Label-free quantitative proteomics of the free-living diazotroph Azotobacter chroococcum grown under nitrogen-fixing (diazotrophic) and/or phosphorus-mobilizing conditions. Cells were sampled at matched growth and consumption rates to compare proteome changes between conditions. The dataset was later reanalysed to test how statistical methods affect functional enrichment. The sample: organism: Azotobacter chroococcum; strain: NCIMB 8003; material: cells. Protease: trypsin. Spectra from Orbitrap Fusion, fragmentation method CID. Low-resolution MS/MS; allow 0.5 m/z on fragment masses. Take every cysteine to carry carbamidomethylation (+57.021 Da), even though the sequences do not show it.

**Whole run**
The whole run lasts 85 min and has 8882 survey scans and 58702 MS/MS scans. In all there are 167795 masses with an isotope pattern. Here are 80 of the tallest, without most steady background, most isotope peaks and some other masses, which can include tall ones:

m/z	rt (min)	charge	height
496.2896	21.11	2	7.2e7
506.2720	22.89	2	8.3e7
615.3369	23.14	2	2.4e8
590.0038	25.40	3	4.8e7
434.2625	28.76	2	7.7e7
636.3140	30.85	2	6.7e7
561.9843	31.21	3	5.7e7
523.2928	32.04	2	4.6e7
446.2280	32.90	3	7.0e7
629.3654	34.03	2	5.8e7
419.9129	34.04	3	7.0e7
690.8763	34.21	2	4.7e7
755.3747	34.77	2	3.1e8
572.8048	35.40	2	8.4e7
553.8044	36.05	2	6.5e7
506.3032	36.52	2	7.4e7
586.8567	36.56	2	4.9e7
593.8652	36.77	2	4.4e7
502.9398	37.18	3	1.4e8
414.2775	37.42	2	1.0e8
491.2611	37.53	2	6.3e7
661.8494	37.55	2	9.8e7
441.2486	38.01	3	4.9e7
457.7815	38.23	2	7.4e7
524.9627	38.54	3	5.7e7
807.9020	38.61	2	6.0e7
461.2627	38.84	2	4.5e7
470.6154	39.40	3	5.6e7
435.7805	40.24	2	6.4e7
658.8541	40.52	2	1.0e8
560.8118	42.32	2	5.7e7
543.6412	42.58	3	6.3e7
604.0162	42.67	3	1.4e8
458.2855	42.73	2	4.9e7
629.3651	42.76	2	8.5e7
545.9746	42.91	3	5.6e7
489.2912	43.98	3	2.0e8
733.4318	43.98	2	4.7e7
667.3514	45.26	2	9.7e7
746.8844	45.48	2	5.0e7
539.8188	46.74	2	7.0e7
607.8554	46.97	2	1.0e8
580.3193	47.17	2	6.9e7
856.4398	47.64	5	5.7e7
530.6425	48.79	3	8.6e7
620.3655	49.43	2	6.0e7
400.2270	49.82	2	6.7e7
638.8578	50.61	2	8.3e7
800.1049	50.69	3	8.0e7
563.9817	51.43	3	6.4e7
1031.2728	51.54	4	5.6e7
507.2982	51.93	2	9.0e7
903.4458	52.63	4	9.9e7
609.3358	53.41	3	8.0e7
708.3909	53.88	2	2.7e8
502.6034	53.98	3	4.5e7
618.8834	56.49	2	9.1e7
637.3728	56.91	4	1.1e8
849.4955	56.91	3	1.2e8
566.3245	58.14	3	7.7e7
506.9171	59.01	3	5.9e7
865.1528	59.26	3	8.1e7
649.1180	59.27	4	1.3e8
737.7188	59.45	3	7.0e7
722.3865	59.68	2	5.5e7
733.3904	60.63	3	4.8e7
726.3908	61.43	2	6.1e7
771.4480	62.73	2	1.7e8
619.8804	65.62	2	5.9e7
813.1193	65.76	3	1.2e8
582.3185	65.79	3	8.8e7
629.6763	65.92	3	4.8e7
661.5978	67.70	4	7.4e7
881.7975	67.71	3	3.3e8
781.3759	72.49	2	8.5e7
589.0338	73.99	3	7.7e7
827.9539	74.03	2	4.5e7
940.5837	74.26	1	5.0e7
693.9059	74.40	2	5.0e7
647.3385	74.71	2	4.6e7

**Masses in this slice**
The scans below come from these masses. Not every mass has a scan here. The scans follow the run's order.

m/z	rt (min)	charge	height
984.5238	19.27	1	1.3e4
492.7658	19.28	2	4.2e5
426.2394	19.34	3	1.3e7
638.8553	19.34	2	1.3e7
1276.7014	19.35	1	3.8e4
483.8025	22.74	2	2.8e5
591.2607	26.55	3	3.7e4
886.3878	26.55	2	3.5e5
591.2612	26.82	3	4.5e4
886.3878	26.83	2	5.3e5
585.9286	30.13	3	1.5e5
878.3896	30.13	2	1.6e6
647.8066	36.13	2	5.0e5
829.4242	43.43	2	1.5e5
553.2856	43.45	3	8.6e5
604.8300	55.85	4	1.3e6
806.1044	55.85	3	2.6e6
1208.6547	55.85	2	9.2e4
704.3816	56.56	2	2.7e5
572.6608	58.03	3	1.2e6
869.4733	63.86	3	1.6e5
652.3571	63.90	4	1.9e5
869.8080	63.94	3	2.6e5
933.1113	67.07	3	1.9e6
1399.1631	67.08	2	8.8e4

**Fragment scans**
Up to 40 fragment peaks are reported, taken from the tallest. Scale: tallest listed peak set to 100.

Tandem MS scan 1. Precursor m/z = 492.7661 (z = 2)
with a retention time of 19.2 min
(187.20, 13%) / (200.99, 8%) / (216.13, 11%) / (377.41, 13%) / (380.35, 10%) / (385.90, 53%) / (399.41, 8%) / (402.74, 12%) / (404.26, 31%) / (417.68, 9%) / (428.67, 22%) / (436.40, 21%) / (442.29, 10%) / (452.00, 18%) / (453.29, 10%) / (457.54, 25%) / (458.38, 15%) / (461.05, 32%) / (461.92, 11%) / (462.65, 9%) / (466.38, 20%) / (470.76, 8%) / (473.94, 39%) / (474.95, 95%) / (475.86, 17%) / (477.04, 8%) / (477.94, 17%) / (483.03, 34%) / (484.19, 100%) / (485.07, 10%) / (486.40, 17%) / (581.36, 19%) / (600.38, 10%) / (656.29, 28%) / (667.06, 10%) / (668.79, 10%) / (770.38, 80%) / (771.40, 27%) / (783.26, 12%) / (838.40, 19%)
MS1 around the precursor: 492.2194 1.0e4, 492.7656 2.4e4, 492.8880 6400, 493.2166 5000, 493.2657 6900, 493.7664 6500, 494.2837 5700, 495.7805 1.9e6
Marked peaks:
- y4, 404.26
- y6 +HD, 656.29
- y7 +N, 770.38
- y7(2+), 385.90
- y8(2+) +L, 442.29
- b4, 466.38
- b5 +D, 581.36
- b8 +SGL, 838.40
- a2, 187.20
- prec-H2O(2+), 484.19
- y7+i, 771.40
Best candidate: TLNHDSGLK 0.99

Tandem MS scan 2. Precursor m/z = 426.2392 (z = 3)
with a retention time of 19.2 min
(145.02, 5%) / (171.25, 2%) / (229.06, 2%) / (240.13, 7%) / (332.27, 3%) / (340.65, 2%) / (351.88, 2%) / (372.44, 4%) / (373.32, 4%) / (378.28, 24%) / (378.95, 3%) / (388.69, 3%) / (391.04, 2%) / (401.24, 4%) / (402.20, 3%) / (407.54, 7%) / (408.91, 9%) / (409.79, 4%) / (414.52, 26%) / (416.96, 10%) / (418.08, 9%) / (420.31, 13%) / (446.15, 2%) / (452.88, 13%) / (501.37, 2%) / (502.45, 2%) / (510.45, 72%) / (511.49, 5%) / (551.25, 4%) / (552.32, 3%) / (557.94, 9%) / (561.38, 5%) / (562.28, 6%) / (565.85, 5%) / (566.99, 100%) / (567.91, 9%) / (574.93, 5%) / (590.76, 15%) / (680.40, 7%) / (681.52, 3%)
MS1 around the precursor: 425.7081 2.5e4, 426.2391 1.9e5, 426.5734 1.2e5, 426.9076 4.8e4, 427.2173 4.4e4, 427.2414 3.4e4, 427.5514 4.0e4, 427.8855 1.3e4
Marked peaks:
- y6(2+), 351.88
- y8(2+) +TT, 452.88
- y9(2+) +D, 510.45
- y10(2+) +L, 566.99
- y10(3+), 378.28
- b2 +GS, 145.02
- b11(2+), 565.85
- y10-H2O(2+), 557.94
- b3-H2O, 240.13
- prec-H2O(3+), 420.31
Best candidate: GSLDTTGVKDRK 0.99

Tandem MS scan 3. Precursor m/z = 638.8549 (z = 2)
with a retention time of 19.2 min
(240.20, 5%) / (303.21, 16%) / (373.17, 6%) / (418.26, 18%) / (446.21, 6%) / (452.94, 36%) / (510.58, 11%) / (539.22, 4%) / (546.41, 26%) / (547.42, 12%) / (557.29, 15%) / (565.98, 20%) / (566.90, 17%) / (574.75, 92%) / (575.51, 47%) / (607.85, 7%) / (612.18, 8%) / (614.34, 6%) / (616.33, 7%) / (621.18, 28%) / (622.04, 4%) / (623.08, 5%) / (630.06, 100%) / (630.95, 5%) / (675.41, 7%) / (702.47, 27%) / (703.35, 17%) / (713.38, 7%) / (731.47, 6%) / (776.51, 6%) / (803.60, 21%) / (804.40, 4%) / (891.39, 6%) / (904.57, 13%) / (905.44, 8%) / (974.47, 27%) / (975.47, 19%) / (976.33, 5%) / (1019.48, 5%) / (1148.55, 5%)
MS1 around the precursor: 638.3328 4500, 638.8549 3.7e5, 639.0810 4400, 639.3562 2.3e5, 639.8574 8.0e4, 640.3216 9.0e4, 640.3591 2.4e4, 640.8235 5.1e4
Same neutral mass as scan 2, at another charge and at about the same time. Recurring here: scan 2's b11(2+), y8(2+) and y9(2+).
Marked peaks:
- y2 +RK, 303.21
- y3 +D, 418.26
- y4 +K, 546.41
- y6 +GV, 702.47
- y7 +T, 803.60
- y8 +T, 904.57
- y8(2+), 452.94
- y9 +D, 1019.48
- y9(2+), 510.58
- b4, 373.17
- b8, 731.47
- b10 +KD, 974.47
- b11(2+) +R, 565.98
- b3-H2O, 240.20
- b6-H2O, 557.29
- b7-H2O, 614.34
- b8-H2O, 713.38
- a5, 446.21
- prec-H2O(2+), 630.06
- y4+i, 547.42
- y7+i, 804.40
- y8+i, 905.44
- b10+i, 975.47
Best candidate: GSLDTTGVKDRK 0.99

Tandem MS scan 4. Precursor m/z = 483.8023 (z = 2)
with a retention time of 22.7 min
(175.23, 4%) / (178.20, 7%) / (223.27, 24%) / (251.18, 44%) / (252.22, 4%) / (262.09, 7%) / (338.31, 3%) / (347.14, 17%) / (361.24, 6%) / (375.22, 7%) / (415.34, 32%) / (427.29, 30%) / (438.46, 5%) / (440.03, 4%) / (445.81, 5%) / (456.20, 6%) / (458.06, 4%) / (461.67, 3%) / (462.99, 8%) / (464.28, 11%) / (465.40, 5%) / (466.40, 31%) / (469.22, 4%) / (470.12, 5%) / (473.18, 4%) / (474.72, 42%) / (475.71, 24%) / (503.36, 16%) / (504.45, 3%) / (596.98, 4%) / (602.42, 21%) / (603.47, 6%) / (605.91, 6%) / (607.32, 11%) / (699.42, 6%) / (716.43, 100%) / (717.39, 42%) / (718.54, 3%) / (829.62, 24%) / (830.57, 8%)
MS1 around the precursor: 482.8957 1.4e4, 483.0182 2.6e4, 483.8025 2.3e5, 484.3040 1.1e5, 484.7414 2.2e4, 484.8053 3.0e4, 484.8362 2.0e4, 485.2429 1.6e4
Marked peaks:
- y1 +R, 175.23
- y2 +S, 262.09
- y3 +I, 375.22
- y4 +K, 503.36
- y5 +V, 602.42
- y6 +N, 716.43
- y7 +L, 829.62
- y7(2+), 415.34
- b2 +HL, 251.18
- b4 +NV, 464.28
- y6-NH3, 699.42
- b3-H2O, 347.14
- a2, 223.27
- prec-H2O(2+), 474.72
- y4+i, 504.45
- y5+i, 603.47
- y6+i, 717.39
- y7+i, 830.57
Best candidate: HLNVKISR 0.99

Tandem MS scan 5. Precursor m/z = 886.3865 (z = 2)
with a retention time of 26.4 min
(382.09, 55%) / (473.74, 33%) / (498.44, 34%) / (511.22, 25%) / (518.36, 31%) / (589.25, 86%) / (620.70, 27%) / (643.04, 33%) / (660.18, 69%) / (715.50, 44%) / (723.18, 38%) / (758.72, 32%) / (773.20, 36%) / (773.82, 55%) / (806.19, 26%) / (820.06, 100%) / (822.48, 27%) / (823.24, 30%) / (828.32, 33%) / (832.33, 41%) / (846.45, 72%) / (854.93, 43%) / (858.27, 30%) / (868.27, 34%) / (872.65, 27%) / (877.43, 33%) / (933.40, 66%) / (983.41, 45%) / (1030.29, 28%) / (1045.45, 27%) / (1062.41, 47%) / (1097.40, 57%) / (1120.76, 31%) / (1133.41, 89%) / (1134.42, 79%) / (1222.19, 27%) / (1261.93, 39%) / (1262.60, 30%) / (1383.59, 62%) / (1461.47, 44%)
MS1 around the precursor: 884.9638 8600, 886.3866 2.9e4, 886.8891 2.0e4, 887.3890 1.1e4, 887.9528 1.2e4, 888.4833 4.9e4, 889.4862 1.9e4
Marked peaks:
- y5, 518.36
- y6 +A, 589.25
- y7 +A, 660.18
- y9 +GE, 846.45
- y10 +S, 933.40
- y11 +E, 1062.41
- y12 +A, 1133.41
- y15 +AEQ, 1461.47
- b3 +M[Oxidation]YA, 382.09
- b4 +E, 511.22
- b9, 983.41
- y11-NH3, 1045.45
- b7-NH3, 822.48
- prec-H2O(2+), 877.43
- y12+i, 1134.42
Best candidate: M[Oxidation]YAEQAESGEAAQGGEK 0.99

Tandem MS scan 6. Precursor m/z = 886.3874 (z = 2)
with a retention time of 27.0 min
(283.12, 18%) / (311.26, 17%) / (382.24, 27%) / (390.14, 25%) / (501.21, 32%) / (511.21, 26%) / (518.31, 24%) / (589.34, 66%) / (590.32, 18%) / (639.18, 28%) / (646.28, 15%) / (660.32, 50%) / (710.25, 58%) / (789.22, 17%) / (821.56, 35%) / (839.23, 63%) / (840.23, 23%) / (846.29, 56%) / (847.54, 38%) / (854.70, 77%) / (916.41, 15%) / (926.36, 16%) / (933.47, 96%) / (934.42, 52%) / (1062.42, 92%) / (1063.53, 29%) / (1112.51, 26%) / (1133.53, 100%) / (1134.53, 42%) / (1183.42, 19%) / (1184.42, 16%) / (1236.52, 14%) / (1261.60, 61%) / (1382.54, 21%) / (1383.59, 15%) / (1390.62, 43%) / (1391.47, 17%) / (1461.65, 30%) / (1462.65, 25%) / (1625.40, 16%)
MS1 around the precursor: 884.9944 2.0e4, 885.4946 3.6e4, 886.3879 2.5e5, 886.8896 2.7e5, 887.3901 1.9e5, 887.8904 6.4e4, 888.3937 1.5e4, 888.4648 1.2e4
The same precursor as scan 5. Recurring here: scan 5's y5, y6, y7, y9, y10, y11, y12 and y15.
Marked peaks:
- y4, 390.14
- y5 +Q, 518.31
- y6 +A, 589.34
- y7 +A, 660.32
- y8 +E, 789.22
- y9 +G, 846.29
- y10 +S, 933.47
- y11 +E, 1062.42
- y12 +A, 1133.53
- y13 +Q, 1261.60
- y14 +E, 1390.62
- y15 +A, 1461.65
- b2 +M[Oxidation]Y, 311.26
- b3 +A, 382.24
- b4 +E, 511.21
- b5 +Q, 639.18
- b6 +A, 710.25
- b7 +E, 839.23
- b8 +S, 926.36
- b10 +GE, 1112.51
- b11 +A, 1183.42
- b13 +AQ, 1382.54
- y5-NH3, 501.21
- y10-NH3, 916.41
- b12-H2O, 1236.52
- a2, 283.12
- y6+i, 590.32
- b7+i, 840.23
- y10+i, 934.42
- y11+i, 1063.53
- y12+i, 1134.53
- b11+i, 1184.42
- b13+i, 1383.59
- y14+i, 1391.47
- y15+i, 1462.65
Best candidate: M[Oxidation]YAEQAESGEAAQGGEK 0.99

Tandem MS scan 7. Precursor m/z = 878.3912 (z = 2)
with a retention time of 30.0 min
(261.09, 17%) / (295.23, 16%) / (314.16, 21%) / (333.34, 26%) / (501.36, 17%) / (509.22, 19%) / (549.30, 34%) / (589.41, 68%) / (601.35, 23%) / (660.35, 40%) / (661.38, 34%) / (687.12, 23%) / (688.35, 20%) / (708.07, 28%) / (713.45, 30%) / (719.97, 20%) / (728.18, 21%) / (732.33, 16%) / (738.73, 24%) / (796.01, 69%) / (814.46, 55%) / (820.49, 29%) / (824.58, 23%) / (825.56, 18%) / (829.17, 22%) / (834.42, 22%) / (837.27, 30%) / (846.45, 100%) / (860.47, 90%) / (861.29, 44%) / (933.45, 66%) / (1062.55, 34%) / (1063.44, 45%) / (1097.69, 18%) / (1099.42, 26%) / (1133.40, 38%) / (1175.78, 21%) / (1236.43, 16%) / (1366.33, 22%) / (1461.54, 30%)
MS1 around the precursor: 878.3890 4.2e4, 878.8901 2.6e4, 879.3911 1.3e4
Against scan 5, this peptide measures about 15.99 Da lighter. Shared peaks include that scan's y6, y7, y9, y10, y11, y12 and y15.
Marked peaks:
- y3 +GEK, 333.34
- y6 +AQG, 589.41
- y7 +A, 660.35
- y9 +GE, 846.45
- y10 +S, 933.45
- y11 +E, 1062.55
- y12 +A, 1133.40
- y15 +AEQ, 1461.54
- b2 +MY, 295.23
- y5-NH3, 501.36
- y14-H2O(2+), 687.12
Best candidate: MYAEQAESGEAAQGGEK 0.99

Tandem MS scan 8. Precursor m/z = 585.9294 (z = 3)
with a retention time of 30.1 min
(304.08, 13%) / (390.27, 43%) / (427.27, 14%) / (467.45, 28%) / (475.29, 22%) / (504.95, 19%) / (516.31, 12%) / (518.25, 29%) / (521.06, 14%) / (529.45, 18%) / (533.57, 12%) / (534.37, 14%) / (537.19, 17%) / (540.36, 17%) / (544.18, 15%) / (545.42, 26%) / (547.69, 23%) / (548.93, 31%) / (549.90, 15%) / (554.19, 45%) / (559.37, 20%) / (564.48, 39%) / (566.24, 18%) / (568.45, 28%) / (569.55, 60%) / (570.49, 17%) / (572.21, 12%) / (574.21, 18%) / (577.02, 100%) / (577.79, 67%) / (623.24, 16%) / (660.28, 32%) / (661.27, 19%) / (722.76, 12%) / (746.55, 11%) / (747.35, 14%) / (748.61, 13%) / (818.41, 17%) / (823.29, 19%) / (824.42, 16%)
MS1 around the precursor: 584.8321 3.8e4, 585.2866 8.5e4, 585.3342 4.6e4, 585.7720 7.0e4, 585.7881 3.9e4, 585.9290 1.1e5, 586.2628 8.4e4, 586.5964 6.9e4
Relative to scan 6, this peptide measures about 15.99 Da lighter. Recurring here: that scan's y4, y5 and y7. Shifted by that mass: scan 6's b5 to 623.24, b7 to 823.29.
Marked peaks:
- y4, 390.27
- y5 +Q, 518.25
- y7 +AA, 660.28
- y10(2+) +SGE, 467.45
- b5, 623.24
- b7 +AE, 823.29
- b10(2+) +SGE, 548.93
- y6-NH3, 572.21
Best candidate: MYAEQAESGEAAQGGEK 0.90

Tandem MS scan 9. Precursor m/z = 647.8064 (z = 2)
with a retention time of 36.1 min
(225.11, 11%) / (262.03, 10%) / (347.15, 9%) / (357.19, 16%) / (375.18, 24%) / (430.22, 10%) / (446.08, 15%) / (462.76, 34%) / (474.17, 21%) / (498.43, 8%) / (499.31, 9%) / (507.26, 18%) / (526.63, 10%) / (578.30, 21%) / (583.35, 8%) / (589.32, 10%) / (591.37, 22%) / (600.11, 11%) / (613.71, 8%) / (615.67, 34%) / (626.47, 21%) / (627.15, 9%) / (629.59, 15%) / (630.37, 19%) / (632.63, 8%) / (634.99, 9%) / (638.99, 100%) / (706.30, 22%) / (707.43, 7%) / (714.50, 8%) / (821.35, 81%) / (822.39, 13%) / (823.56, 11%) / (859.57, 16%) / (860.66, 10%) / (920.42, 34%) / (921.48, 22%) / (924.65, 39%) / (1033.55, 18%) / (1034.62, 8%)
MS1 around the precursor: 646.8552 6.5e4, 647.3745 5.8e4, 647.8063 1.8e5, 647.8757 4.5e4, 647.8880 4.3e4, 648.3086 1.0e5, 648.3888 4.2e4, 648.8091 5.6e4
Marked peaks:
- y4, 507.26
- y5 +A, 578.30
- y6 +Q, 706.30
- y7 +D, 821.35
- y8 +V, 920.42
- y9 +L, 1033.55
- b2 +CT, 262.03
- b3 +L, 375.18
- b4 +V, 474.17
- b5 +D, 589.32
- b3-H2O, 357.19
- y3 or a3, 347.15
- prec-H2O(2+), 638.99
- y6+i, 707.43
- y7+i, 822.39
- y8+i, 921.48
- y9+i, 1034.62
Best candidate: CTLVDQACATR 0.99

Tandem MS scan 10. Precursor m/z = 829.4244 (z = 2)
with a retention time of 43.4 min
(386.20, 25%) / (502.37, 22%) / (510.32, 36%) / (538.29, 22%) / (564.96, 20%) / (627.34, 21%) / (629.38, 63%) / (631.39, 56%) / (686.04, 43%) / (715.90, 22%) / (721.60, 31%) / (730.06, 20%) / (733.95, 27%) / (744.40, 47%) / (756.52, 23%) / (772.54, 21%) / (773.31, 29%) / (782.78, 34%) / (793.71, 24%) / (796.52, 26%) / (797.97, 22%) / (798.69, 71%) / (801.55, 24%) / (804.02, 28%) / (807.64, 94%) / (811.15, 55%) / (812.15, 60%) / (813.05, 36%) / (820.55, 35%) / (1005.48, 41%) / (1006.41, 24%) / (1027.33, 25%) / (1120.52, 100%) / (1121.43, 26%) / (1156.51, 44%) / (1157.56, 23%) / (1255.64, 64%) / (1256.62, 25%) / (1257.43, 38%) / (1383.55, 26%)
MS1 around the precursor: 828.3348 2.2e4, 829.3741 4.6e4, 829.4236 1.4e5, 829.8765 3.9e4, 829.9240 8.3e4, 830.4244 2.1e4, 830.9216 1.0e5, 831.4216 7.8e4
Marked peaks:
- y4, 502.37
- y5 +E, 631.39
- y6 +L, 744.40
- y8 +NF, 1005.48
- y9 +D, 1120.52
- y10 +H, 1257.43
- y10(2+), 629.38
- y11(2+) +I, 686.04
- b5, 538.29
- b9, 1027.33
- b10 +E, 1156.51
- b11 +V, 1255.64
- b12 +Q, 1383.55
- b13(2+) +Q, 756.52
- y3-NH3, 386.20
- prec-H2O(2+), 820.55
- y8+i, 1006.41
- y9+i, 1121.43
- b10+i, 1157.56
- b11+i, 1256.62
Best candidate: ASEIHDNFLEVQQK 0.99

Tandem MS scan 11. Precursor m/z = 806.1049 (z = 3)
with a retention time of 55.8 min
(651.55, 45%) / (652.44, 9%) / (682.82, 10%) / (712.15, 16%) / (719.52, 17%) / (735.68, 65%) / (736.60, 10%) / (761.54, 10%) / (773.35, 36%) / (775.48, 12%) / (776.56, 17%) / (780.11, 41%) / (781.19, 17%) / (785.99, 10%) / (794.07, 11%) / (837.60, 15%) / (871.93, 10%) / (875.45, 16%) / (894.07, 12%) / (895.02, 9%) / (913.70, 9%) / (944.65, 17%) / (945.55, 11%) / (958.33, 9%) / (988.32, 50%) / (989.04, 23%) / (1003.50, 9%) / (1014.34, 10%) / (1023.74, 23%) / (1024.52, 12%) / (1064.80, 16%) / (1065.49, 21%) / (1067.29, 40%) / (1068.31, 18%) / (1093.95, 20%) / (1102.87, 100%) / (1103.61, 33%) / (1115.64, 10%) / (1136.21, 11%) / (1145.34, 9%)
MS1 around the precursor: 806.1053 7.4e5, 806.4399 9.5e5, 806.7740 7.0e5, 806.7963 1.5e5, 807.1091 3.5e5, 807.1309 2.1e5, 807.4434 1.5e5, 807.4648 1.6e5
Marked peaks:
- y8, 775.48
- y13(2+), 651.55
- y15(2+) +KE, 780.11
- y16(2+) +D, 837.60
- y17(2+) +L, 894.07
- y18(2+) +T, 944.65
- y19(2+) +S, 988.32
- y20(2+) +A, 1023.74
- y21(2+) +S, 1067.29
- y22(2+) +A, 1102.87
- y22(3+), 735.68
- y23(3+) +L, 773.35
- b11, 1115.64
- b15(2+), 785.99
- b17(2+) +AT, 871.93
- b21(2+), 1064.80
Best candidate: VLASASTLDKELRDAATGNVDAAK 0.99

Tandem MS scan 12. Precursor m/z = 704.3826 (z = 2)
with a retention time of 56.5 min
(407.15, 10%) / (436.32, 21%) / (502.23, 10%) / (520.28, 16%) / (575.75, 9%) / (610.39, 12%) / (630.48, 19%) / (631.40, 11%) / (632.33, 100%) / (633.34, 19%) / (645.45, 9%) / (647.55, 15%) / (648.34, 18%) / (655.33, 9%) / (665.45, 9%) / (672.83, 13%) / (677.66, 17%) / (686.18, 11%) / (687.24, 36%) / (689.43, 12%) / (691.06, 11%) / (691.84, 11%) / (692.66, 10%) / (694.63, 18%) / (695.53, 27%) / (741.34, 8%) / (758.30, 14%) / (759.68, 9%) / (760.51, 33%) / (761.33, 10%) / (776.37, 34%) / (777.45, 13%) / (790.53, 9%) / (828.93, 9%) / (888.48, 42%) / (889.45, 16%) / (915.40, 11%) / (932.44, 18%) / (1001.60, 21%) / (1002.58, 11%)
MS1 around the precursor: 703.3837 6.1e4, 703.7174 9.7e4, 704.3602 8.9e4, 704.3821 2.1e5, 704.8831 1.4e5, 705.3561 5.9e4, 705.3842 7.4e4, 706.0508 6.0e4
Marked peaks:
- y3 +FNR, 436.32
- y5 +PV, 632.33
- y6 +Q, 760.51
- y7 +Q, 888.48
- y8 +L, 1001.60
- y10(2+) +AF, 610.39
- b4, 407.15
- b5 +L, 520.28
- b6 +Q, 648.34
- b7 +Q, 776.37
- b5-H2O, 502.23
- b7-H2O, 758.30
- prec-H2O(2+), 695.53
- y5+i, 633.34
- y6+i, 761.33
- b7+i, 777.45
- y7+i, 889.45
- y8+i, 1002.58
Best candidate: TSAFLQQPVFNR 0.99

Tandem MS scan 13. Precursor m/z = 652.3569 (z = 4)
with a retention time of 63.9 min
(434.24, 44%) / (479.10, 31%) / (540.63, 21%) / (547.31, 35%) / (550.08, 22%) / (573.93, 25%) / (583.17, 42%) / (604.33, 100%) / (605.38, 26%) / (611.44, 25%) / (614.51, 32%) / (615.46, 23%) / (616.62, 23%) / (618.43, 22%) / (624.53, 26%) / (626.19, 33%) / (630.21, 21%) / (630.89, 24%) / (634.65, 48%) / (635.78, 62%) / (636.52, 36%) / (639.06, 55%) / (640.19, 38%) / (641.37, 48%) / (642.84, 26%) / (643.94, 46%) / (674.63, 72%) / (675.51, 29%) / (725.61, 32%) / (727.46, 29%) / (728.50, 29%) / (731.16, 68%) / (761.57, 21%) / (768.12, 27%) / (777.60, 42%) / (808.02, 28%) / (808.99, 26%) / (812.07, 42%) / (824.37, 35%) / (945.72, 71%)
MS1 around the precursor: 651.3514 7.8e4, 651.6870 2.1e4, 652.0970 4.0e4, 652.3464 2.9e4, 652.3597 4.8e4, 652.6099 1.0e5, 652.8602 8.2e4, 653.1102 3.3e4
Marked peaks:
- y3 +QMR, 434.24
- y4 +L, 547.31
- y5 +G, 604.33
- y10(2+), 573.93
- b12(2+), 639.06
- b13(2+) +A, 674.63
- b14(2+) +I, 731.16
- b16(2+) +GE, 824.37
- b18(2+) +QD, 945.72
- b22(3+), 768.12
- y5+i, 605.38
Best candidate: VSHRLTDSPAVLAIGEQDLGLQMR 0.90

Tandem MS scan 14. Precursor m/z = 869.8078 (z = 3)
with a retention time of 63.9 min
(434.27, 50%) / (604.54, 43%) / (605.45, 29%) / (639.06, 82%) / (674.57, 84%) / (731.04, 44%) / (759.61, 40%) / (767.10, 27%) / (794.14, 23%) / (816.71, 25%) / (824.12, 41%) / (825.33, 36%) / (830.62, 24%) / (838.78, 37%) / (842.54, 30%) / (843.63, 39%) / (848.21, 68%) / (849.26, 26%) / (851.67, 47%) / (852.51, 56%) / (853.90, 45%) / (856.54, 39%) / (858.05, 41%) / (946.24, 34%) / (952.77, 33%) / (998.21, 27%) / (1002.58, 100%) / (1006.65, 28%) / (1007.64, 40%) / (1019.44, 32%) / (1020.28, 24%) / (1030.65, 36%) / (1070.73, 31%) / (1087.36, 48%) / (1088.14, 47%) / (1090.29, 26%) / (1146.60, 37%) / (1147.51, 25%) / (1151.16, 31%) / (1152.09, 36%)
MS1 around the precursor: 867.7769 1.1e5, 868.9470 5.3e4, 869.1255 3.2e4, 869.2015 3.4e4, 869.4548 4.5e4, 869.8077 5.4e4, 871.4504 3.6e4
Marked peaks:
- y3 +QMR, 434.27
- y5 +GL, 604.54
- y10, 1146.60
- y19(2+), 1007.64
- b12(2+), 639.06
- b13(2+) +A, 674.57
- b14(2+) +I, 731.04
- b15(2+) +G, 759.61
- b16(2+) +E, 824.12
- b20(2+), 1030.65
- b21(2+) +L, 1087.36
- b22(2+) +Q, 1151.16
- y23-H2O(3+), 830.62
- y10+i, 1147.51
Best candidate: VSHRLTDSPAVLAIGEQDLGLQMR as its M+1 isotope 0.85

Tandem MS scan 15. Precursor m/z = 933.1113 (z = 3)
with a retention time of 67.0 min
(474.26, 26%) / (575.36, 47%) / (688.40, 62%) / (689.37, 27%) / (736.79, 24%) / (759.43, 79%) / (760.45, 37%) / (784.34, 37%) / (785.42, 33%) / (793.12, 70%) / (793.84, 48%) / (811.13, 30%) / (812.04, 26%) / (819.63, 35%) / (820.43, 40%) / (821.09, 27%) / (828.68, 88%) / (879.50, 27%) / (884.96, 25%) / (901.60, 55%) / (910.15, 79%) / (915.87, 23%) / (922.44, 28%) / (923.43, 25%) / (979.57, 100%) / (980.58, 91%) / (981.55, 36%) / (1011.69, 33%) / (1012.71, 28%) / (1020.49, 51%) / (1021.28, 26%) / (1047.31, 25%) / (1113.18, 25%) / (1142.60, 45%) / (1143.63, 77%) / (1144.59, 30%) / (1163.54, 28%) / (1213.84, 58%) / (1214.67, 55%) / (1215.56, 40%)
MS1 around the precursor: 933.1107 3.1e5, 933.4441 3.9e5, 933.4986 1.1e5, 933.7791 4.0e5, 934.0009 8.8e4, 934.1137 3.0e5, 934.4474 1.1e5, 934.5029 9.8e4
Marked peaks:
- y4, 474.26
- y5 +T, 575.36
- y6 +L, 688.40
- y7 +A, 759.43
- y8 +Y, 922.44
- y9 +G, 979.57
- y10 +Y, 1142.60
- y11 +A, 1213.84
- y21(2+), 1163.54
- b13(2+), 736.79
- b14(2+) +I, 793.12
- b15(2+) +A, 828.68
- b16(2+) +Y, 910.15
- y6+i, 689.37
- y7+i, 760.45
- y11+i, 1214.67
Best candidate: DNNEQFGQHETGNIAYGYALTDALR 0.90

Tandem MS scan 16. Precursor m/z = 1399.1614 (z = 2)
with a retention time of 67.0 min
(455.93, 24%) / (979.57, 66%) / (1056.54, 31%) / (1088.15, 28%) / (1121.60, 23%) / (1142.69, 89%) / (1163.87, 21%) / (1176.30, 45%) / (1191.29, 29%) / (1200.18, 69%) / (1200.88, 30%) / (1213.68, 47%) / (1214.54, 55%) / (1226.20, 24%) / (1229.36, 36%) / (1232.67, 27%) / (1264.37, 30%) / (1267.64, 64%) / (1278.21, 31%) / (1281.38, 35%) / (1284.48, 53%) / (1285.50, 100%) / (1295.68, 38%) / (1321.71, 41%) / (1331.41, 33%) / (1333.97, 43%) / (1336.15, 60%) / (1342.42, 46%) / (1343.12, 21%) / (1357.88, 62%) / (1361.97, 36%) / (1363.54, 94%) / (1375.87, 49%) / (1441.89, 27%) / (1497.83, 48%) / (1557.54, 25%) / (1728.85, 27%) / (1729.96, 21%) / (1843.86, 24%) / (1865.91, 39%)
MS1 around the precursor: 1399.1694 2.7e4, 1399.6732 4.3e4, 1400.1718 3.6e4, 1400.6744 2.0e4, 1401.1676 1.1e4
Same neutral mass as scan 15, in a different charge state and at about the same time. The peaks in common include scan 15's y9, y10 and y11.
Marked peaks:
- y9, 979.57
- y10 +Y, 1142.69
- y11 +A, 1213.68
- y14 +GNI, 1497.83
Best candidate: DNNEQFGQHETGNIAYGYALTDALR 0.90

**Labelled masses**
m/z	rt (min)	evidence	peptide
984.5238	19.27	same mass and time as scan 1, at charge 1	TLNHDSGLK
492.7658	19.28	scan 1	TLNHDSGLK
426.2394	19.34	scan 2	GSLDTTGVKDRK
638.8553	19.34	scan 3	GSLDTTGVKDRK
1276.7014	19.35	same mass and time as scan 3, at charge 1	GSLDTTGVKDRK
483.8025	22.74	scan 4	HLNVKISR
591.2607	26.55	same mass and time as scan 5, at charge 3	M[Oxidation]YAEQAESGEAAQGGEK
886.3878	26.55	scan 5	M[Oxidation]YAEQAESGEAAQGGEK
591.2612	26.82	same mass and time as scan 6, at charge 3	M[Oxidation]YAEQAESGEAAQGGEK
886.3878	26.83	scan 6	M[Oxidation]YAEQAESGEAAQGGEK
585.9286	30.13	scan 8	MYAEQAESGEAAQGGEK
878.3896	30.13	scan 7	MYAEQAESGEAAQGGEK
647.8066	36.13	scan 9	CTLVDQACATR
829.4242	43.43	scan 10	ASEIHDNFLEVQQK
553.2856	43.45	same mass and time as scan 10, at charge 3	ASEIHDNFLEVQQK
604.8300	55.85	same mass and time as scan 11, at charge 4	VLASASTLDKELRDAATGNVDAAK
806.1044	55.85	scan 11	VLASASTLDKELRDAATGNVDAAK
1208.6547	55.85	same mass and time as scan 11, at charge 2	VLASASTLDKELRDAATGNVDAAK
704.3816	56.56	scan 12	TSAFLQQPVFNR
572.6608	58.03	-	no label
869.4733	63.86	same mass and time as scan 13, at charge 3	VSHRLTDSPAVLAIGEQDLGLQMR
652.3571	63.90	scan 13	VSHRLTDSPAVLAIGEQDLGLQMR
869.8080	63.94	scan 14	VSHRLTDSPAVLAIGEQDLGLQMR as its M+1 isotope
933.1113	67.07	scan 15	DNNEQFGQHETGNIAYGYALTDALR
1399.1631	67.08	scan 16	DNNEQFGQHETGNIAYGYALTDALR